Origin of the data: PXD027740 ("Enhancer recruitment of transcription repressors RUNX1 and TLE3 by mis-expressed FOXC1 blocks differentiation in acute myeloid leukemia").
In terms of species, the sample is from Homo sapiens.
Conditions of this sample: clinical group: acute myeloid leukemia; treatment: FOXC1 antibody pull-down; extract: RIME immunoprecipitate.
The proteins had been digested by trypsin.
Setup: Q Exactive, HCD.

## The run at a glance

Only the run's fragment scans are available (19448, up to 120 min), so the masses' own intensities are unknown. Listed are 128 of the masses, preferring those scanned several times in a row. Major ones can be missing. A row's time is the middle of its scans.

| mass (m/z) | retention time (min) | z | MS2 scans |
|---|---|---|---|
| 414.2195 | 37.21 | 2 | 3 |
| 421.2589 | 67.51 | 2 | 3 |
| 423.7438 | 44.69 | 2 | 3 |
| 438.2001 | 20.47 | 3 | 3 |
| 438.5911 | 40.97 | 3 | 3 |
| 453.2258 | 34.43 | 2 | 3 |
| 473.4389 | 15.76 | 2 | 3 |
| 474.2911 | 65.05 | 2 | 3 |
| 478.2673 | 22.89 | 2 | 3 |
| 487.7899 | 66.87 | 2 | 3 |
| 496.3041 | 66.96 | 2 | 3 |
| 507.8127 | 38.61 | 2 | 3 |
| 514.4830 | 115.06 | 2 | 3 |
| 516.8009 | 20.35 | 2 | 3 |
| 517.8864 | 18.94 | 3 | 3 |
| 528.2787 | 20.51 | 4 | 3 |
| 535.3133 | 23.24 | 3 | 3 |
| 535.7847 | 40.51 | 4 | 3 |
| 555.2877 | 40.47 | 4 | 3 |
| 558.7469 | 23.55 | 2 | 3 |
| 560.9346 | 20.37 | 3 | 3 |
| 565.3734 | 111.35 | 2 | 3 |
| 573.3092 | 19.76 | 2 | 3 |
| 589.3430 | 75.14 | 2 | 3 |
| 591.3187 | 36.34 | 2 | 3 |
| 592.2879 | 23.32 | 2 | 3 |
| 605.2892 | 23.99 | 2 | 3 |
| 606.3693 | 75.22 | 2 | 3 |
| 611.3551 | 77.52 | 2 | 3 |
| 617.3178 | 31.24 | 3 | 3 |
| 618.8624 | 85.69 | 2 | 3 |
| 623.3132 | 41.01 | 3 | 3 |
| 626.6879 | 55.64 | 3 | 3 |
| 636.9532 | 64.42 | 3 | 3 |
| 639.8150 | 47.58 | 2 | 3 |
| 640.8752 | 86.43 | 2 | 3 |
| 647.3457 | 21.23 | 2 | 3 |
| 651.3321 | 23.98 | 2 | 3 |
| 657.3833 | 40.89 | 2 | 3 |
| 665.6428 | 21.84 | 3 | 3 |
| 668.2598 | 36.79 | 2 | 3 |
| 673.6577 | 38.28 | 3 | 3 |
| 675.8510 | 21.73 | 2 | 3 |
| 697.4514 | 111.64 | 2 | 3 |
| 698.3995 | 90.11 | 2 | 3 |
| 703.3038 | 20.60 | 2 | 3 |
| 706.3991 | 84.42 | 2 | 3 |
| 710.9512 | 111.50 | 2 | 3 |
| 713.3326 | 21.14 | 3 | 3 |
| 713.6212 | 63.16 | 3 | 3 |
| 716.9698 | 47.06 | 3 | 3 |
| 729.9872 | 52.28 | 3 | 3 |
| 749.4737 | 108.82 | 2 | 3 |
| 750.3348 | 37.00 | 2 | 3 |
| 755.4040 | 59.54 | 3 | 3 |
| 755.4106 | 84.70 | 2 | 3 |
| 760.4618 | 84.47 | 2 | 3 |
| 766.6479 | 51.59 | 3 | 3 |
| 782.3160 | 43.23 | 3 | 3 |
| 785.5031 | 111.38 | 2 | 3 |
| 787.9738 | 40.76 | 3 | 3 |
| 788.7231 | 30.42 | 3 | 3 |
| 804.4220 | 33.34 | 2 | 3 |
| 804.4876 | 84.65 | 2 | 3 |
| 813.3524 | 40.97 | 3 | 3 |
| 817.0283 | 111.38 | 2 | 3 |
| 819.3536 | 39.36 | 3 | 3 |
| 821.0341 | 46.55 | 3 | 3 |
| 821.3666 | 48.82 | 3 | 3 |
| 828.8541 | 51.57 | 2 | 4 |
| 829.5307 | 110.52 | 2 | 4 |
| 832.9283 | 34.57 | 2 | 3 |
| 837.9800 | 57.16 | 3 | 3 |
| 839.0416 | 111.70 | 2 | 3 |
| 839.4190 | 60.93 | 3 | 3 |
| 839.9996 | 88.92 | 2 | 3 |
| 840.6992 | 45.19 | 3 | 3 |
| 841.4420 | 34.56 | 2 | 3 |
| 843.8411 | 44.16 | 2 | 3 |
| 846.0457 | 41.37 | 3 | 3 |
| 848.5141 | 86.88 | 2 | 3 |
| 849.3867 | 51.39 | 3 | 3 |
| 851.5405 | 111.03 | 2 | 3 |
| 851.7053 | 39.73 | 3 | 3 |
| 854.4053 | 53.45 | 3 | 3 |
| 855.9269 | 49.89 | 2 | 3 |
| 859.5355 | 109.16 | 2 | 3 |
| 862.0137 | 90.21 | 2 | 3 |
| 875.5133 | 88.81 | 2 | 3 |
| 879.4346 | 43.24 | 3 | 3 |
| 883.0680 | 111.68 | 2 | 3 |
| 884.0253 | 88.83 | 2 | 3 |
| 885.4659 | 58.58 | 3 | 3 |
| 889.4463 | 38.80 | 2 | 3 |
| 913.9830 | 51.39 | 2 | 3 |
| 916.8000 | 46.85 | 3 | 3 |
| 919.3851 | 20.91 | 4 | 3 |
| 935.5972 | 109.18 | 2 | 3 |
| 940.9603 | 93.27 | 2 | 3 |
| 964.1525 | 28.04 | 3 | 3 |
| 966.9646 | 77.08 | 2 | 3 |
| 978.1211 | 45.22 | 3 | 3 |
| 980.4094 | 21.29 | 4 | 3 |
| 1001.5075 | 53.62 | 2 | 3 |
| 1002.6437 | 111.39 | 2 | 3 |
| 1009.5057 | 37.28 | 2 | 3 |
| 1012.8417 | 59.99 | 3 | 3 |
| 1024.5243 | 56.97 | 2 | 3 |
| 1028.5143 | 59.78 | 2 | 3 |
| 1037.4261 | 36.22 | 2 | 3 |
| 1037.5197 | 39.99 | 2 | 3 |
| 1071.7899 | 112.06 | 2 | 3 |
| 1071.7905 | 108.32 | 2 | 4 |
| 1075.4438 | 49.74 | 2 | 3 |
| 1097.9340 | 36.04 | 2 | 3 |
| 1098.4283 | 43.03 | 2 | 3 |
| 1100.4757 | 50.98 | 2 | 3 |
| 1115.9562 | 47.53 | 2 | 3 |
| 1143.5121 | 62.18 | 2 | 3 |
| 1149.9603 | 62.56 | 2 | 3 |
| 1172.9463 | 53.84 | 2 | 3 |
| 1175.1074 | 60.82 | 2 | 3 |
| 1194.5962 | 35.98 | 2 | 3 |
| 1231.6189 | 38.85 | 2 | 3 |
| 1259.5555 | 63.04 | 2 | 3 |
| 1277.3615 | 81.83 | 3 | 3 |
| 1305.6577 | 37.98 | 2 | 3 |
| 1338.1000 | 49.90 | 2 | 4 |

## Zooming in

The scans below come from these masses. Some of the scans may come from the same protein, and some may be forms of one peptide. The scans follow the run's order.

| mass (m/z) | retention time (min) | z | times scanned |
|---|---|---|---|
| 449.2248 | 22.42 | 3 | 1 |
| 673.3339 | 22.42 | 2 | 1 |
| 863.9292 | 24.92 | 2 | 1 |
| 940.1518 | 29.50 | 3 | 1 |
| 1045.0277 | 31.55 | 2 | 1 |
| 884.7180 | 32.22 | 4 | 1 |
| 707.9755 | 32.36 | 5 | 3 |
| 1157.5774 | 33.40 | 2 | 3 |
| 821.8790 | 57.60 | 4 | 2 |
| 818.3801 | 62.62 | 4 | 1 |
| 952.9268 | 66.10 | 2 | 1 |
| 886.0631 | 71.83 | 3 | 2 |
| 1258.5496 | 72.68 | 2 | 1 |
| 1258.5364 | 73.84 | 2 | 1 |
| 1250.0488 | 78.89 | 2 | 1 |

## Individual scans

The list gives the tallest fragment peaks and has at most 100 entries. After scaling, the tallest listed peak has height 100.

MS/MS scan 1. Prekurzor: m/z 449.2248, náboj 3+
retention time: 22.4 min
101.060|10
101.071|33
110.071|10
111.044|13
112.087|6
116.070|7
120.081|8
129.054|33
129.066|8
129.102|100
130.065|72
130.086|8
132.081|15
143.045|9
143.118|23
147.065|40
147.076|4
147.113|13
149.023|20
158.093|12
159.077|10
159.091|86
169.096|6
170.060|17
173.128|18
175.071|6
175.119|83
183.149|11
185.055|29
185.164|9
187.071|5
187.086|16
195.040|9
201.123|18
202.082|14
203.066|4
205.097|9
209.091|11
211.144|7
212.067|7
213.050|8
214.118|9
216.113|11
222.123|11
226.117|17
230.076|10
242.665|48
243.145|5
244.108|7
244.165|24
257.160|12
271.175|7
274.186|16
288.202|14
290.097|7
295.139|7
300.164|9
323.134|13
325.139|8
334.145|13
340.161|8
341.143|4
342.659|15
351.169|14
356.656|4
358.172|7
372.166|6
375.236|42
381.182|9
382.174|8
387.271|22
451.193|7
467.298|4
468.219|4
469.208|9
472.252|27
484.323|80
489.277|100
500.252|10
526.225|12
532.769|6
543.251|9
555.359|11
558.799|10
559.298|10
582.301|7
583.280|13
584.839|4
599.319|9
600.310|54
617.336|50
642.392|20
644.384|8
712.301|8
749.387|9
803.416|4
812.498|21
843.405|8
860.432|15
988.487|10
Likeliest peptide: DNKQGWQNSIR (99%)
What each peak is: {"101.071": "Imm-Q", "112.087": "Imm-R-NH3", "158.093": "y1-NH3", "159.091": "Imm-W", "175.119": "y1", "202.082": "a2", "212.067": "b2-H2O", "213.050": "b2-NH3", "230.076": "b2", "271.175": "y2-NH3", "288.202": "y2", "300.164": "y5-H2O(2+)", "340.161": "b3-H2O", "341.143": "b3-NH3", "356.656": "b6-NH3(2+)", "358.172": "b3", "372.166": "QGW internal", "375.236": "y3", "468.219": "b4-H2O", "469.208": "b4-NH3", "472.252": "y4-NH3", "489.277": "y4", "526.225": "b5-NH3", "543.251": "b5", "558.799": "y9(2+)", "559.298": "y9(2+) iso1", "599.319": "y5-H2O", "600.310": "y5-NH3", "617.336": "y5", "712.301": "b6-NH3", "803.416": "y6", "843.405": "y7-NH3", "860.432": "y7", "988.487": "y8"}

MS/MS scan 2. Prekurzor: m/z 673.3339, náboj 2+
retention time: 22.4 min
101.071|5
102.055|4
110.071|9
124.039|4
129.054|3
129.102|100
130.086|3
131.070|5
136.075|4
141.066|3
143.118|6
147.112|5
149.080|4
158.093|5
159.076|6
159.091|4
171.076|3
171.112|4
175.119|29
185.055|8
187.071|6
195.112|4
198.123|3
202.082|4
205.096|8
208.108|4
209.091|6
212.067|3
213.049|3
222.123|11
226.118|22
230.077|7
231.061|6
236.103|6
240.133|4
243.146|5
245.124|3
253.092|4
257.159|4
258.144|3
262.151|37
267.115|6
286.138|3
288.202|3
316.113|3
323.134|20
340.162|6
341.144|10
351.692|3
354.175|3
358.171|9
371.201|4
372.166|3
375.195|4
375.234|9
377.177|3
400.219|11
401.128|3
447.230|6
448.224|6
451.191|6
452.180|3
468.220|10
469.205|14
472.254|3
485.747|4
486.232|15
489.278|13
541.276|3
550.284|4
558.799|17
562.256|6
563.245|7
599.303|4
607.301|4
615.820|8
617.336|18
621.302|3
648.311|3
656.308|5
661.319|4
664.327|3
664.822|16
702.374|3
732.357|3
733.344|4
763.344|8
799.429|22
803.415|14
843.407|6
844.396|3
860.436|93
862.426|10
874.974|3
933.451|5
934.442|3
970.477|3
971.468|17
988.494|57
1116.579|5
The same neutral mass as scan 1, in a different charge state and at about the same time. Shared peaks include scan 1's y2, y3, y4, y5, y6, y7, y8 and y9(2+).
Likeliest peptide: DNKQGWQNSIR (99%)
What each peak is: {"101.071": "Imm-Q", "158.093": "y1-NH3", "159.091": "Imm-W", "175.119": "y1", "202.082": "a2", "212.067": "b2-H2O", "213.049": "b2-NH3", "230.077": "b2", "243.146": "NK internal", "257.159": "KQ internal", "288.202": "y2", "340.162": "b3-H2O", "341.144": "b3-NH3", "358.171": "b3", "371.201": "NKQ internal", "372.166": "QGW internal", "375.234": "y3", "468.220": "b4-H2O", "469.205": "b4-NH3", "472.254": "y4-NH3", "485.747": "y8-H2O(2+)", "486.232": "b4", "489.278": "y4", "550.284": "y9-NH3(2+)", "558.799": "y9(2+)", "607.301": "y10-NH3(2+)", "615.820": "y10(2+)", "617.336": "y5", "664.327": "prec-H2O(2+)", "664.822": "prec-NH3(2+)", "803.415": "y6", "843.407": "y7-NH3", "860.436": "y7", "970.477": "y8-H2O", "971.468": "y8-NH3", "988.494": "y8"}

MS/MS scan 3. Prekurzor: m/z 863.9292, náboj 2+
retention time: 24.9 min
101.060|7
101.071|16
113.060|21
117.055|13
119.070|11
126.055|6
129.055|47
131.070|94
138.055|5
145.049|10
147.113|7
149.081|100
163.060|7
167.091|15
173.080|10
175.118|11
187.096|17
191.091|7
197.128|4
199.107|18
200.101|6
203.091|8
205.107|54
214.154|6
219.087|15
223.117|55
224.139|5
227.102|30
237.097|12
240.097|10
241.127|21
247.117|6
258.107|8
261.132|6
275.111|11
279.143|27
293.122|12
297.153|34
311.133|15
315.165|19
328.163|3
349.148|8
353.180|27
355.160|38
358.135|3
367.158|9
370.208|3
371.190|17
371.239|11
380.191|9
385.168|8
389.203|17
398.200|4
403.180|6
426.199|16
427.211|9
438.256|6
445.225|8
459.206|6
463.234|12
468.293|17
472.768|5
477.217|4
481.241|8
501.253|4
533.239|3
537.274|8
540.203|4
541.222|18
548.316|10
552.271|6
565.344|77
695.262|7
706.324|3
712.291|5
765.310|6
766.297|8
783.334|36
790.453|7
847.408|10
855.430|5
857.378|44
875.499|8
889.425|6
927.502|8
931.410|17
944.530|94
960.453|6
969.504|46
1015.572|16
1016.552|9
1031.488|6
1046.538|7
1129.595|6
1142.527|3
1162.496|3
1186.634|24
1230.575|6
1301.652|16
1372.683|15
Likeliest peptide: PEQADGNAPGPQPPPVR (99%)
What each peak is: {"101.071": "Imm-Q", "175.118": "y1", "199.107": "a2", "227.102": "b2", "355.160": "b3", "358.135": "ADGN internal", "371.239": "y3", "380.191": "PGPQ internal", "398.200": "a4", "426.199": "b4", "468.293": "y4", "472.768": "y9(2+)", "541.222": "b5", "548.316": "y5-NH3", "565.344": "y5", "695.262": "b7-NH3", "712.291": "b7", "765.310": "b8-H2O", "766.297": "b8-NH3", "783.334": "b8", "790.453": "y7", "927.502": "y9-NH3", "944.530": "y9", "1015.572": "y10", "1129.595": "y11", "1162.496": "b12", "1186.634": "y12", "1301.652": "y13", "1372.683": "y14"}

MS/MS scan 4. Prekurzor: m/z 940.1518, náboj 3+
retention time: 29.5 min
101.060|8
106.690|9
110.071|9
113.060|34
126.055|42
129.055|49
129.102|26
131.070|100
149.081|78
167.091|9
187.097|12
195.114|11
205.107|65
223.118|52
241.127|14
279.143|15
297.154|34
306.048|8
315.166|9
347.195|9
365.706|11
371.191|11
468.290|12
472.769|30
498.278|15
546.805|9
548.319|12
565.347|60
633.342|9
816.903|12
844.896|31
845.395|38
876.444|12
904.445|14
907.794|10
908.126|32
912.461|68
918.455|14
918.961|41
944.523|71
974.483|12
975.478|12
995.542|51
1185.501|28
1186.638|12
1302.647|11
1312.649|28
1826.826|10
Against scan 3, this peptide measures about 1091.59 Da heavier. The peaks in common include scan 3's y4, y5, y9, y9(2+) and y12.
Likeliest peptide: PPPGRQPPPAPPEQADGNAPGPQPPPVR (90%)
What each peak is: {"195.114": "b2", "365.706": "b7(2+)", "468.290": "y4", "472.769": "y9(2+)", "498.278": "b10(2+)", "546.805": "b11(2+)", "548.319": "y5-NH3", "565.347": "y5", "633.342": "b6", "816.903": "b16(2+)", "912.461": "y18(2+)", "944.523": "y9", "995.542": "b10", "1186.638": "y12", "1312.649": "y26(2+)"}

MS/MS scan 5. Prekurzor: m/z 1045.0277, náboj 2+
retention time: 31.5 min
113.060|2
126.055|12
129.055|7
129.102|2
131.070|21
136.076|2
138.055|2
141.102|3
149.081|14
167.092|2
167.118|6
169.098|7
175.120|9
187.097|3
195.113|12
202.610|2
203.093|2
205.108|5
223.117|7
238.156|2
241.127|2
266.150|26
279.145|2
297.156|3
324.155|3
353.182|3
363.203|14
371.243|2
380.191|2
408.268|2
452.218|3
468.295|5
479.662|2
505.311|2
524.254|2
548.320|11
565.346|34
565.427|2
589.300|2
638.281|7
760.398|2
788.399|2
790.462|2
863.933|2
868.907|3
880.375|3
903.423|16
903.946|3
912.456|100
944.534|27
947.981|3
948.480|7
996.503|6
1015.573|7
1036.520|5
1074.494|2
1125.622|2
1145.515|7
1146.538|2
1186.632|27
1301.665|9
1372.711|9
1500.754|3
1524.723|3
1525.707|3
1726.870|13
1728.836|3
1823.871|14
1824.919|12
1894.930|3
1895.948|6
Relative to scan 3, the neutral mass is about 362.20 Da heavier. Shared peaks include scan 3's y4, y5, y7, y9, y10, y12, y13 and y14. Moved by the same mass: scan 3's b2 to 589.300 (b6 here), b4 to 788.399 (b8 here), b5 to 903.423 (b9 here), b7 to 1074.494 (b11 here), b8 to 1145.515 (b12 here).
Likeliest peptide: PPAPPEQADGNAPGPQPPPVR (99%)
What each peak is: {"141.102": "PA-CO internal", "167.118": "a2", "169.098": "PA internal", "175.120": "y1", "195.113": "b2", "238.156": "a3", "266.150": "b3", "324.155": "PPE internal", "363.203": "b4", "371.243": "y3", "452.218": "PPEQ internal", "468.295": "y4", "548.320": "y5-NH3", "565.346": "y5", "589.300": "b6", "638.281": "PPEQAD internal", "760.398": "a8", "788.399": "b8", "790.462": "y7", "863.933": "y17(2+)", "903.423": "b9", "903.946": "y18-NH3(2+)", "912.456": "y18(2+)", "944.534": "y9", "947.981": "y19(2+)", "996.503": "y20(2+)", "1015.573": "y10", "1036.520": "prec-NH3(2+)", "1074.494": "b11", "1145.515": "b12", "1186.632": "y12", "1301.665": "y13", "1372.711": "y14", "1500.754": "y15", "1524.723": "b16", "1726.870": "y17", "1894.930": "y19", "1895.948": "y19 iso1"}

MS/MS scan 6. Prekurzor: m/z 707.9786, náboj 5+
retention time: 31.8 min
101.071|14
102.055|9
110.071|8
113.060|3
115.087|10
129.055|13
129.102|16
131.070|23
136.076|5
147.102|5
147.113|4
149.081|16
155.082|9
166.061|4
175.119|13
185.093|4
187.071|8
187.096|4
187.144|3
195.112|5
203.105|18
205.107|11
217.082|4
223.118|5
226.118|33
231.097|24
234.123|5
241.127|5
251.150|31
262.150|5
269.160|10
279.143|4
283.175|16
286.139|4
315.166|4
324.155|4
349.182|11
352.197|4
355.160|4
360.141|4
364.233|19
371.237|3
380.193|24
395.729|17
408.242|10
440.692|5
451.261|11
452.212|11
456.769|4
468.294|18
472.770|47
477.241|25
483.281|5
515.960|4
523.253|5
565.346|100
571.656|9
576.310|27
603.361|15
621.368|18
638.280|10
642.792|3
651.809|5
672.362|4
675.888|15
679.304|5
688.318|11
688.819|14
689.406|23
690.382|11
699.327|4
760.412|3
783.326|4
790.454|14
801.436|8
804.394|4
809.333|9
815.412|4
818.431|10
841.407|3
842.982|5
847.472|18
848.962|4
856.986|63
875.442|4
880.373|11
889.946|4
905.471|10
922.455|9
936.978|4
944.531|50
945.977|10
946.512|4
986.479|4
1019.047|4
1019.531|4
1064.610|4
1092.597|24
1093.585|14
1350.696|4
Against scan 4, this peptide measures about 717.42 Da heavier. The peaks in common include that scan's y4, y5, y9 and y9(2+). Moved by the same mass, divided by the ion's charge: that scan's b10(2+) to 856.986 (b16(2+) here).
Likeliest peptide: LHLKEPPPPGRQPPPAPPEQADGNAPGPQPPPVR (90%)
What each peak is: {"101.071": "Imm-Q", "102.055": "Imm-E", "110.071": "Imm-H", "155.082": "PG internal", "175.119": "y1", "187.071": "AD internal", "195.112": "PP internal", "226.118": "QP internal", "251.150": "b2", "283.175": "y5(2+)", "324.155": "EPP internal", "355.160": "PEQ internal", "364.233": "b3", "371.237": "y3", "380.193": "PGPQ internal", "395.729": "y7(2+)", "408.242": "b7(2+)", "451.261": "y4-NH3", "452.212": "PPEQ internal", "456.769": "b8(2+)", "468.294": "y4", "472.770": "y9(2+)", "483.281": "b13(3+)", "523.253": "PPEQA internal", "565.346": "y5", "571.656": "b16(3+)", "603.361": "b5-H2O", "621.368": "b5", "638.280": "PPEQAD internal", "675.888": "b12(2+)", "790.454": "y7", "815.412": "y16(2+)", "847.472": "y8", "856.986": "b16(2+)", "875.442": "y26(3+)", "944.531": "y9"}
Apparently also in the isolation window: TEELNKEVASNSELVQSSR (3+), giving b2 231.097, y2 262.150, y3 349.182, b3 360.141, y4 477.241, y5 576.310, y7 818.431, y8 905.471

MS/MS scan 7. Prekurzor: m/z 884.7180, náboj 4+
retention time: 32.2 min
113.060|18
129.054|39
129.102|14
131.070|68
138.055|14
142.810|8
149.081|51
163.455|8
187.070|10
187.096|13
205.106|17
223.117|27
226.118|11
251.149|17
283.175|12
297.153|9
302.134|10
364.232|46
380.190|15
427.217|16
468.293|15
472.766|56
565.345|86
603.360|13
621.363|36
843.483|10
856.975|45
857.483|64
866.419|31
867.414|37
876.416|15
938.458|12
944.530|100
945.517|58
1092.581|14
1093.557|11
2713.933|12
Same neutral mass as scan 6, at another charge and at about the same time. Shared peaks include that scan's b3, b5, b16(2+), y4, y5, y5(2+), y9 and y9(2+).
Likeliest peptide: LHLKEPPPPGRQPPPAPPEQADGNAPGPQPPPVR (60%)
What each peak is: {"187.070": "AD internal", "226.118": "QP internal", "251.149": "b2", "283.175": "y5(2+)", "364.232": "b3", "380.190": "PGPQ internal", "468.293": "y4", "472.766": "y9(2+)", "565.345": "y5", "603.360": "b5-H2O", "621.363": "b5", "856.975": "b16(2+)", "857.483": "b16(2+) iso1", "944.530": "y9", "945.517": "b18-NH3(2+)", "1093.557": "y22(2+)"}

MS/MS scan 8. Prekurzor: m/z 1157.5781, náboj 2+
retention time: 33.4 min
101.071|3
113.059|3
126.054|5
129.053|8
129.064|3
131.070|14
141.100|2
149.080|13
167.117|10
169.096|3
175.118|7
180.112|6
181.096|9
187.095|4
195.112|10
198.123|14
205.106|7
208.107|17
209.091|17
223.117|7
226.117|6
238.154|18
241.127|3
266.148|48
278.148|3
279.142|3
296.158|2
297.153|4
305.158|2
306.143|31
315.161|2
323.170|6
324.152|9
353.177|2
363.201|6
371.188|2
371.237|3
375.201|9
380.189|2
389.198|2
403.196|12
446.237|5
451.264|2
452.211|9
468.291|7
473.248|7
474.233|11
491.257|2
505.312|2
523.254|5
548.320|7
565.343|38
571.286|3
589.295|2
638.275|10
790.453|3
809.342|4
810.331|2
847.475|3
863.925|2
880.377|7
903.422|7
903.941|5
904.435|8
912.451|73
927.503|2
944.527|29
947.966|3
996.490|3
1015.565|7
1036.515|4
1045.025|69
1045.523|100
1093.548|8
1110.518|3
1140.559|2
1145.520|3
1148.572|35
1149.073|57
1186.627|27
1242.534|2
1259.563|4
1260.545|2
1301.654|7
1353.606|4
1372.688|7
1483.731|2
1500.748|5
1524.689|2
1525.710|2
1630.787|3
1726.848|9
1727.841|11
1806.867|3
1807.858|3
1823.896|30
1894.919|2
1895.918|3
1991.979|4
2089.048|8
Against scan 5, this peptide measures about 225.10 Da heavier. The peaks in common include scan 5's y14, y15, y17, y17(2+), y18(2+), y19, y19(2+) and y20(2+). Shifted by that mass: scan 5's b3 to 491.257 (b5 here).
Likeliest peptide: QPPPAPPEQADGNAPGPQPPPVR (99%)
What each peak is: {"101.071": "a1", "141.100": "PA-CO internal", "167.117": "PP-CO internal", "169.096": "PA internal", "175.118": "y1", "195.112": "PP internal", "198.123": "a2", "208.107": "b2-H2O", "209.091": "b2-NH3", "226.117": "b2", "266.148": "PPA internal", "305.158": "b3-H2O", "306.143": "b3-NH3", "323.170": "b3", "324.152": "PPE internal", "363.201": "PPPA internal", "371.237": "y3", "380.189": "PGPQ internal", "403.196": "b4-NH3", "451.264": "y4-NH3", "452.211": "PPEQ internal", "468.291": "y4", "473.248": "b5-H2O", "474.233": "b5-NH3", "491.257": "b5", "548.320": "y5-NH3", "565.343": "y5", "571.286": "b6-NH3", "589.295": "PPAPPE internal", "638.275": "PPEQAD internal", "790.453": "y7", "847.475": "y8", "863.925": "y17(2+)", "903.941": "y18-NH3(2+)", "904.435": "y18-NH3(2+) iso1", "912.451": "y18(2+)", "927.503": "y9-NH3", "944.527": "y9", "947.966": "y19(2+)", "996.490": "y20(2+)", "1015.565": "y10", "1036.515": "y21-NH3(2+)", "1045.025": "y21(2+)", "1045.523": "y21(2+) iso1", "1093.548": "y22(2+)", "1110.518": "b11-H2O", "1148.572": "prec-H2O(2+)", "1149.073": "prec-NH3(2+)", "1186.627": "y12", "1301.654": "y13", "1353.606": "b14-NH3", "1372.688": "y14", "1483.731": "y15-NH3", "1500.748": "y15", "1524.689": "b16", "1726.848": "y17", "1727.841": "y17 iso1", "1806.867": "y18-NH3", "1807.858": "y18-NH3 iso1", "1823.896": "y18", "1894.919": "y19", "1895.918": "y19 iso1", "1991.979": "y20", "2089.048": "y21"}

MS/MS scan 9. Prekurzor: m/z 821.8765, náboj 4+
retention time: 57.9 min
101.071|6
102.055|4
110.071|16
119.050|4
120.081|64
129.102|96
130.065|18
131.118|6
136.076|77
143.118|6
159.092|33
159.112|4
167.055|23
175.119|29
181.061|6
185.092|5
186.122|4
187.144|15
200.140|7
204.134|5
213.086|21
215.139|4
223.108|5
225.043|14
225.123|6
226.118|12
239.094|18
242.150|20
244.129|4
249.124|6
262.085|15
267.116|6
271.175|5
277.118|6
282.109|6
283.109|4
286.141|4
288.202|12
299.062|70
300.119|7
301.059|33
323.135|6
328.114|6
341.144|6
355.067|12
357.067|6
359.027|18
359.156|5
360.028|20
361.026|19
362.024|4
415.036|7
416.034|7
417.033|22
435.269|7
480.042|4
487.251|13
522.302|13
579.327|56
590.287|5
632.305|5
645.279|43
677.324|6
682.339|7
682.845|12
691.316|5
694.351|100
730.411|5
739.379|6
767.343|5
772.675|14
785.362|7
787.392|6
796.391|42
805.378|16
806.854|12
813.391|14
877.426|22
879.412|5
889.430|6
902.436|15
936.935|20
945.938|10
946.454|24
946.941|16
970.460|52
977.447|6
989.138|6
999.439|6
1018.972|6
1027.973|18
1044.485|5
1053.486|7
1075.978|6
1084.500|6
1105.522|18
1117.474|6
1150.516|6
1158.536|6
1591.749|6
Likeliest peptide: DDKKPGKGSYWTLDPDSYNM[+15.9949]FEN[+0.9840]GSFLR (90%)
What each peak is: {"102.055": "Imm-E", "120.081": "Imm-F", "136.076": "Imm-Y", "159.092": "Imm-W", "175.119": "y1", "185.092": "DP-CO internal", "186.122": "GK internal", "187.144": "TL-CO internal", "213.086": "DP internal", "215.139": "TL internal", "244.129": "b4(2+)", "249.124": "FE-CO internal", "262.085": "NM[+15.9949] internal", "271.175": "y2-NH3", "277.118": "FE internal", "282.109": "PDS-H2O internal", "288.202": "y2", "300.119": "PDS internal", "328.114": "DPD internal", "341.144": "b3-H2O", "359.156": "b3", "435.269": "y3", "487.251": "b4", "522.302": "y4", "579.327": "y5", "677.324": "y6-NH3", "682.339": "b12(2+)", "682.845": "b12(2+) iso1", "694.351": "y6", "787.392": "b14-H2O(2+)", "796.391": "b14(2+)", "805.378": "y7-H2O", "902.436": "b16(2+)", "936.935": "b17-H2O(2+)", "945.938": "b17(2+)", "970.460": "y8", "1018.972": "b18-NH3(2+)", "1075.978": "b19-NH3(2+)", "1084.500": "b19(2+)"}

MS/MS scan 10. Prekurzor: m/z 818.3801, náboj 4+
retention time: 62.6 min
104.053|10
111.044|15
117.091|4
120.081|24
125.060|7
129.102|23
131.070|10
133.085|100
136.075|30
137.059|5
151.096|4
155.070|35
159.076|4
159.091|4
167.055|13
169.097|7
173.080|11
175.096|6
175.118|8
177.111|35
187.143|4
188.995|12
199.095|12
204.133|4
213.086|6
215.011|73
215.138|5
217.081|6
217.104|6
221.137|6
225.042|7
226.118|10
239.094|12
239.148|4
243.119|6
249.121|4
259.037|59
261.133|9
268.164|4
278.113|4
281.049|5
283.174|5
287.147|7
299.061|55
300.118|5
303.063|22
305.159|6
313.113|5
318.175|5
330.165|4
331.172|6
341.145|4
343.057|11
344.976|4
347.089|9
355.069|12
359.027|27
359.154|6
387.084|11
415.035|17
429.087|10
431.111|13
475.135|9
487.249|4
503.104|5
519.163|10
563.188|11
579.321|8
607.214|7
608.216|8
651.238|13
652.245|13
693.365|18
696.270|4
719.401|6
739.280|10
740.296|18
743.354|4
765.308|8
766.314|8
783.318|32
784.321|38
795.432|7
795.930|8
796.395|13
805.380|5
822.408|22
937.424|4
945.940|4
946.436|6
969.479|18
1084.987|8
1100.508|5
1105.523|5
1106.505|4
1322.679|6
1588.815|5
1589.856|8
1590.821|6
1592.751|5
Likeliest peptide: DDKKPGKGSYWTLDPDSYN[+0.9840]MFENGSFLR selected as M+2 (80%); or DDKKPGKGSYWTLDPDSYNMFENGSFLR selected as M+3 (5%)
What each peak is for the first candidate: {"104.053": "Imm-M", "120.081": "Imm-F", "136.075": "Imm-Y", "159.091": "Imm-W", "175.118": "y1", "305.159": "b9(3+)", "341.145": "b3-H2O", "359.154": "b3", "487.249": "b4", "579.321": "y5", "693.365": "y6", "796.395": "b14(2+)", "805.380": "y7-NH3", "822.408": "y7", "937.424": "b17-NH3(2+)", "945.940": "b17(2+)", "946.436": "b17(2+) iso1", "969.479": "y8", "1084.987": "b19(2+)", "1100.508": "y9"}

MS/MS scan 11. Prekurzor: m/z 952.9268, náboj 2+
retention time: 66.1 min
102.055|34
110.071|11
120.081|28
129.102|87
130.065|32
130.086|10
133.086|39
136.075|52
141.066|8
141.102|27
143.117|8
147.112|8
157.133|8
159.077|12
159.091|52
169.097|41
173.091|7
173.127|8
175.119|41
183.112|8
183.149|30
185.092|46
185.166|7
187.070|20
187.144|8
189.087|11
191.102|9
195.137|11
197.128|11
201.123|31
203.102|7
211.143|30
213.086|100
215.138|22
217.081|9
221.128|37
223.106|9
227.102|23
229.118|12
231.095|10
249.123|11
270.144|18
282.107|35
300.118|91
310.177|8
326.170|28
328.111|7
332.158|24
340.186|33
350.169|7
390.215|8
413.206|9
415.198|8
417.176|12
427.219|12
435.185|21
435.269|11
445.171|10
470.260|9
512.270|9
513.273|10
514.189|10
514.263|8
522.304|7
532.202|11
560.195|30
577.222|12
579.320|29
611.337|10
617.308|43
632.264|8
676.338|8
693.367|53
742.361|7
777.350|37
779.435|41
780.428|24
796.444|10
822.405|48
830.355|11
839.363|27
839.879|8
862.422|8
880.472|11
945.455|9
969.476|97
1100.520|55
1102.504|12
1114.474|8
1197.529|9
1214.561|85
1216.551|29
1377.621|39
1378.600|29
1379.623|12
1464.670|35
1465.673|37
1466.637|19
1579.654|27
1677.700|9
Against scan 9, the neutral mass is about 1379.64 Da lighter. Recurring here: that scan's y1, y3, y4 and y5.
Likeliest peptide: LDPDSYNMFENGSFLR (99%)
What each peak is: {"102.055": "Imm-E", "120.081": "Imm-F", "136.075": "Imm-Y", "175.119": "y1", "201.123": "a2", "229.118": "b2", "282.107": "PDS-H2O internal", "300.118": "PDS internal", "326.170": "b3", "328.111": "DPD internal", "435.269": "y3", "522.304": "y4", "577.222": "PDSYN internal", "579.320": "y5", "676.338": "y6-NH3", "693.367": "y6", "822.405": "y7", "830.355": "y14-NH3(2+)", "969.476": "y8", "1100.520": "y9", "1197.529": "y10-NH3", "1214.561": "y10", "1377.621": "y11", "1464.670": "y12", "1465.673": "y12 iso1"}

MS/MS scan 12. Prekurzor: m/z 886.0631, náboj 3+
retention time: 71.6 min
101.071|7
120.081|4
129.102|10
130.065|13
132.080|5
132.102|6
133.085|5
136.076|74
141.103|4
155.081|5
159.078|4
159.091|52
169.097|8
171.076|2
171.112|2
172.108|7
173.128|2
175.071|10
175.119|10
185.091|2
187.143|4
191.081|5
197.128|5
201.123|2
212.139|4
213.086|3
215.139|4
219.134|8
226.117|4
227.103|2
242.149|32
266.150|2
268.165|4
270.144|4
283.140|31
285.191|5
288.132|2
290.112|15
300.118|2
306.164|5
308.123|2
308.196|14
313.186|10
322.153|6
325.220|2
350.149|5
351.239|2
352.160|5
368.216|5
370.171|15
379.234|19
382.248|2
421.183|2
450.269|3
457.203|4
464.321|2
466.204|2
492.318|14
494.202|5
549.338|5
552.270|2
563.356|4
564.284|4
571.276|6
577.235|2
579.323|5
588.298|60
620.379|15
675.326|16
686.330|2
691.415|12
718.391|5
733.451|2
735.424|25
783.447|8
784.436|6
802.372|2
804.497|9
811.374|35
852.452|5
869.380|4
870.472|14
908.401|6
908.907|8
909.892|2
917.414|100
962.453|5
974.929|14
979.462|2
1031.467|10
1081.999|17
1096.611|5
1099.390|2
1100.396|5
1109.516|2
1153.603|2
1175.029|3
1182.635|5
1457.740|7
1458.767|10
Likeliest peptide: GSYWTLDPDSYNMFEN[+0.9840]GSFLRR (90%)
What each peak is: {"120.081": "Imm-F", "136.076": "Imm-Y", "159.091": "Imm-W", "175.119": "y1", "185.091": "DP-CO internal", "187.143": "TL-CO internal", "197.128": "TL-H2O internal", "213.086": "DP internal", "215.139": "TL internal", "288.132": "WT internal", "290.112": "b3-H2O", "300.118": "PDS internal", "308.123": "b3", "322.153": "YW-CO internal", "350.149": "YW internal", "368.216": "y6(2+)", "494.202": "b4", "564.284": "YWTL internal", "577.235": "b5-H2O", "686.330": "y11(2+)", "735.424": "y6", "802.372": "y13-H2O(2+)", "811.374": "y13(2+)", "908.401": "y15-H2O(2+)", "908.907": "y15-NH3(2+)", "917.414": "y15(2+)", "974.929": "y16(2+)", "1031.467": "y17(2+)", "1081.999": "y18(2+)", "1175.029": "y19(2+)"}

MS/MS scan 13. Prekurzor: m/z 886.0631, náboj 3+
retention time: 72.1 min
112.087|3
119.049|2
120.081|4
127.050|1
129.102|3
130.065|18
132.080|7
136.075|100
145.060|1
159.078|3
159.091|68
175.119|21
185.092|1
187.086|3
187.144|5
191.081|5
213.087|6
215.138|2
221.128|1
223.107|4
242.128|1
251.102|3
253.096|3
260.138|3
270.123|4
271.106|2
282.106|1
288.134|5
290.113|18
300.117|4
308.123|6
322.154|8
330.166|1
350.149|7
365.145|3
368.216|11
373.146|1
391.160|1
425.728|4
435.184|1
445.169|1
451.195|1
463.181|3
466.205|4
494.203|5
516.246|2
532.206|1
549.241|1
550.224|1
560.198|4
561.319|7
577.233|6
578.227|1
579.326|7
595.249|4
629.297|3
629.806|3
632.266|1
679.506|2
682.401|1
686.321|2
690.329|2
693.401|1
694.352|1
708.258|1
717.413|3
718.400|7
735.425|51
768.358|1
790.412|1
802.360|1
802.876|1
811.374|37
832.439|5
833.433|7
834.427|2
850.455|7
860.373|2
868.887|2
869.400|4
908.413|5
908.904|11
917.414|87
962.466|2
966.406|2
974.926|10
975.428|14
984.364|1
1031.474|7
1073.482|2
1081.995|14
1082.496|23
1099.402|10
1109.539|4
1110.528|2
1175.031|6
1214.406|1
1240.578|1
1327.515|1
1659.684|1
The same precursor as scan 12. Recurring here: that scan's y6(2+), y11(2+), y13(2+), y15(2+), y16(2+), y17(2+), y18(2+) and y19(2+).
Likeliest peptide: GSYWTLDPDSYNMFEN[+0.9840]GSFLRR (99%)
What each peak is: {"112.087": "Imm-R-NH3", "120.081": "Imm-F", "127.050": "b2-H2O", "136.075": "Imm-Y", "145.060": "b2", "159.091": "Imm-W", "175.119": "y1", "185.092": "DP-CO internal", "187.144": "TL-CO internal", "213.087": "DP internal", "215.138": "TL internal", "223.107": "SY-CO internal", "251.102": "SY internal", "260.138": "WT-CO internal", "270.123": "WT-H2O internal", "282.106": "PDS-H2O internal", "288.134": "WT internal", "290.113": "b3-H2O", "300.117": "PDS internal", "308.123": "b3", "322.154": "YW-CO internal", "330.166": "TLD internal", "350.149": "YW internal", "365.145": "SYN internal", "368.216": "y6(2+)", "425.728": "y7(2+)", "451.195": "YWT internal", "463.181": "PDSY internal", "466.205": "a4", "494.203": "b4", "516.246": "WTLD internal", "595.249": "b5", "686.321": "y11(2+)", "690.329": "b6-H2O", "717.413": "y6-H2O", "718.400": "y6-NH3", "735.425": "y6", "811.374": "y13(2+)", "832.439": "y7-H2O", "850.455": "y7", "860.373": "y14-NH3(2+)", "868.887": "y14(2+)", "908.413": "y15-H2O(2+)", "908.904": "y15-NH3(2+)", "917.414": "y15(2+)", "962.466": "y8-NH3", "966.406": "y16-NH3(2+)", "974.926": "y16(2+)", "975.428": "y16(2+) iso1", "1031.474": "y17(2+)", "1073.482": "y18-NH3(2+)", "1081.995": "y18(2+)", "1082.496": "y18(2+) iso1", "1109.539": "y9-NH3", "1175.031": "y19(2+)", "1240.578": "y10-NH3", "1659.684": "b14-H2O"}

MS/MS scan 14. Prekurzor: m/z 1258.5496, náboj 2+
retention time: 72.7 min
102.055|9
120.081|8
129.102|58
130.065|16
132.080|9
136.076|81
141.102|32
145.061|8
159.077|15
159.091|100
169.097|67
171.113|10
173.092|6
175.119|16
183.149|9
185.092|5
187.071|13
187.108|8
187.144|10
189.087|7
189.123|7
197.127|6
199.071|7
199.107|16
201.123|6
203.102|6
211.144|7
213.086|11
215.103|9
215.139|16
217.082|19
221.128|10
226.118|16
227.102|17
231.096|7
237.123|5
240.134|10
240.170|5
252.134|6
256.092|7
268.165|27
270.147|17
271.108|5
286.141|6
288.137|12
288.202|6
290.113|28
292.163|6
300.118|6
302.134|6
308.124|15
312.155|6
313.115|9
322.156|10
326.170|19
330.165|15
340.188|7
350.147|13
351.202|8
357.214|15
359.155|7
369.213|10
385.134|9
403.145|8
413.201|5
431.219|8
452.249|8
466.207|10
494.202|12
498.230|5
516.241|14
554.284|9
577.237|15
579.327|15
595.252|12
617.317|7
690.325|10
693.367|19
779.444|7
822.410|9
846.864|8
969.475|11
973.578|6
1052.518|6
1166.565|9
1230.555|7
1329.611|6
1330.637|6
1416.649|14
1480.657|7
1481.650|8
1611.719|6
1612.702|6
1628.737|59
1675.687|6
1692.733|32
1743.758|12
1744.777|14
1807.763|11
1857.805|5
Likeliest peptide: GSYWTLDPDSYNM[+15.9949]FENGSFLR selected as M+1 (99%)
What each peak is: {"102.055": "Imm-E", "120.081": "Imm-F", "136.076": "Imm-Y", "145.061": "b2", "159.091": "Imm-W", "175.119": "y1", "288.202": "y2", "290.113": "b3-H2O", "300.118": "PDS internal", "308.124": "b3", "312.155": "TLD-H2O internal", "326.170": "LDP internal", "330.165": "TLD internal", "466.207": "a4", "494.202": "b4", "516.241": "WTLD internal", "577.237": "b5-H2O", "579.327": "y5", "595.252": "b5", "690.325": "b6-H2O", "693.367": "y6", "822.410": "y7", "846.864": "y14(2+)", "969.475": "y8", "1052.518": "y9-CH4SO", "1166.565": "y10-CH4SO", "1230.555": "y10", "1416.649": "y12-CH4SO", "1480.657": "y12", "1481.650": "y12 iso1", "1628.737": "y14-CH4SO", "1675.687": "b14-H2O", "1692.733": "y14", "1743.758": "y15-CH4SO", "1807.763": "y15"}

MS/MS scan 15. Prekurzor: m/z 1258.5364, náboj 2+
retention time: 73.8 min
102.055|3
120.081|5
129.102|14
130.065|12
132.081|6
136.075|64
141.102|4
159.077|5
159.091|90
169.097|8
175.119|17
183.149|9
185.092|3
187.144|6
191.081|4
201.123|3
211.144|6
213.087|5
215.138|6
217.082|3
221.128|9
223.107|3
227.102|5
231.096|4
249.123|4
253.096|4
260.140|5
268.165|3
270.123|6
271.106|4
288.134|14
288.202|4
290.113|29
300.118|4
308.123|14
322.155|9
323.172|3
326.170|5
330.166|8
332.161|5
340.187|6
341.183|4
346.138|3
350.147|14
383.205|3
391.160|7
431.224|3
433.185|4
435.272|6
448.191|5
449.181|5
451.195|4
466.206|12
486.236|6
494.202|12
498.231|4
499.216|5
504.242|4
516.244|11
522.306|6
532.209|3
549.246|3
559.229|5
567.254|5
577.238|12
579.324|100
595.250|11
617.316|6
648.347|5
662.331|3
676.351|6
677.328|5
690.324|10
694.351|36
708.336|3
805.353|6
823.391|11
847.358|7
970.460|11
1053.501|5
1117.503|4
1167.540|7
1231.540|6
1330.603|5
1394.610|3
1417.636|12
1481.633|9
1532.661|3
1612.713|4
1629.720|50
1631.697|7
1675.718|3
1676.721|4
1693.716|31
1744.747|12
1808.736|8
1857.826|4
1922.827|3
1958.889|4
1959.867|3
Compared with scan 9, this peptide measures about 768.42 Da lighter. The peaks in common include scan 9's y1, y2, y3, y4, y5, y6 and y8.
Likeliest peptide: GSYWTLDPDSYNM[+15.9949]FEN[+0.9840]GSFLR (99%)
What each peak is: {"102.055": "Imm-E", "120.081": "Imm-F", "136.075": "Imm-Y", "159.091": "Imm-W", "175.119": "y1", "185.092": "DP-CO internal", "187.144": "TL-CO internal", "213.087": "DP internal", "215.138": "TL internal", "260.140": "WT-CO internal", "270.123": "WT-H2O internal", "288.134": "WT internal", "288.202": "y2", "290.113": "b3-H2O", "300.118": "PDS internal", "308.123": "b3", "322.155": "YW-CO internal", "326.170": "LDP internal", "330.166": "TLD internal", "350.147": "YW internal", "433.185": "YWT-H2O internal", "435.272": "y3", "451.195": "YWT internal", "466.206": "a4", "494.202": "b4", "516.244": "WTLD internal", "522.306": "y4", "567.254": "a5", "577.238": "b5-H2O", "579.324": "y5", "595.250": "b5", "677.328": "y6-NH3", "690.324": "b6-H2O", "694.351": "y6", "708.336": "b6", "805.353": "b7-H2O", "823.391": "y7", "847.358": "y14(2+)", "970.460": "y8", "1053.501": "y9-CH4SO", "1117.503": "y9", "1167.540": "y10-CH4SO", "1231.540": "y10", "1330.603": "y11-CH4SO", "1394.610": "y11", "1417.636": "y12-CH4SO", "1481.633": "y12", "1532.661": "y13-CH4SO", "1629.720": "y14-CH4SO", "1675.718": "y14-H2O", "1676.721": "y14-H2O iso1", "1744.747": "y15-CH4SO", "1808.736": "y15", "1857.826": "y16-CH4SO"}

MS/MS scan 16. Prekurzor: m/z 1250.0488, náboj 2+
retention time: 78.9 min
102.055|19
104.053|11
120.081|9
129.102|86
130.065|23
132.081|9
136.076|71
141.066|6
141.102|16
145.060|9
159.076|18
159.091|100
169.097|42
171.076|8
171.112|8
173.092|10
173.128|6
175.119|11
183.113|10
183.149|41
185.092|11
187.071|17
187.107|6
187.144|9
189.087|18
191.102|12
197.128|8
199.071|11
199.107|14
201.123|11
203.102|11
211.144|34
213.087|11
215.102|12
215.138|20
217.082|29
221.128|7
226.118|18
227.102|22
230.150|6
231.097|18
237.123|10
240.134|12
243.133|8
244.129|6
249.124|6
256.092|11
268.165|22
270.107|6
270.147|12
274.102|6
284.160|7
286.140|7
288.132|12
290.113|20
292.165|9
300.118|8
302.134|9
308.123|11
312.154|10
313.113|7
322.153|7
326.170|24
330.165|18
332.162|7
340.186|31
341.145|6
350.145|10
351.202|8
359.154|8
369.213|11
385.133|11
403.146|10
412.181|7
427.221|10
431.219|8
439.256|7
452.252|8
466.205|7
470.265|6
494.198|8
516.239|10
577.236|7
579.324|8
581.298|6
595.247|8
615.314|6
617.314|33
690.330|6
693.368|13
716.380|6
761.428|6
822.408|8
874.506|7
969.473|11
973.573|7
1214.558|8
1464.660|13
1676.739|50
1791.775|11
Relative to scan 11, this peptide measures about 594.24 Da heavier. Recurring here: that scan's y1, y5, y6, y7, y8, y10 and y12.
Likeliest peptide: GSYWTLDPDSYNMFENGSFLR (99%)
What each peak is: {"102.055": "Imm-E", "104.053": "Imm-M", "120.081": "Imm-F", "136.076": "Imm-Y", "145.060": "b2", "159.091": "Imm-W", "175.119": "y1", "290.113": "b3-H2O", "300.118": "PDS internal", "308.123": "b3", "312.154": "TLD-H2O internal", "326.170": "LDP internal", "330.165": "TLD internal", "427.221": "TLDP internal", "466.205": "a4", "494.198": "b4", "577.236": "b5-H2O", "579.324": "y5", "595.247": "b5", "690.330": "b6-H2O", "693.368": "y6", "822.408": "y7", "969.473": "y8", "1214.558": "y10", "1464.660": "y12", "1676.739": "y14", "1791.775": "y15"}

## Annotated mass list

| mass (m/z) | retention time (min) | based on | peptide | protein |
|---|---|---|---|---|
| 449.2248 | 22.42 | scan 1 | DNKQGWQNSIR | FOXC1 |
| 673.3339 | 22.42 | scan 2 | DNKQGWQNSIR | FOXC1 |
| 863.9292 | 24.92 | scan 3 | PEQADGNAPGPQPPPVR | FOXC1 |
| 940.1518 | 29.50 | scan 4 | PPPGRQPPPAPPEQADGNAPGPQPPPVR | FOXC1 |
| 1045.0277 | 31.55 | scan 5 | PPAPPEQADGNAPGPQPPPVR | FOXC1 |
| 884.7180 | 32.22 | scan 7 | LHLKEPPPPGRQPPPAPPEQADGNAPGPQPPPVR (uncertain) | FOXC1, if the peptide is right |
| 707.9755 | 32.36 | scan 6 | LHLKEPPPPGRQPPPAPPEQADGNAPGPQPPPVR | FOXC1 |
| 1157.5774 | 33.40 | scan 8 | QPPPAPPEQADGNAPGPQPPPVR | FOXC1 |
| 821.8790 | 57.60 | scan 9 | DDKKPGKGSYWTLDPDSYNM[+15.9949]FEN[+0.9840]GSFLR | FOXC1 (or a close relative) |
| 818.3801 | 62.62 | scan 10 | DDKKPGKGSYWTLDPDSYN[+0.9840]MFENGSFLR selected as M+2 (uncertain) | FOXC1 (or a close relative) |
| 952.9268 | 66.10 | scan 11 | LDPDSYNMFENGSFLR | FOXC1 (or a close relative) |
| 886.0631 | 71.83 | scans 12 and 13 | GSYWTLDPDSYNMFEN[+0.9840]GSFLRR | FOXC1 (or a close relative) |
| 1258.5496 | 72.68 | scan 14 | GSYWTLDPDSYNM[+15.9949]FENGSFLR selected as M+1 | FOXC1 (or a close relative) |
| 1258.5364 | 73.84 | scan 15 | GSYWTLDPDSYNM[+15.9949]FEN[+0.9840]GSFLR | FOXC1 (or a close relative) |
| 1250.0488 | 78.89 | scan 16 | GSYWTLDPDSYNMFENGSFLR | FOXC1 (or a close relative) |

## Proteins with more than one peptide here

- Scans 1, 2, 3, 4, 5, 6, 8, 9, 10, 11, 12, 13, 14, 15 and 16: 10 peptides of Forkhead box protein C1 (FOXC1, Q12948). These scans cover residues 117-127, 142-170 and 189-222 of its 553 residues. 4 of the peptides could also come from a close relative. Scan 7 may belong here too.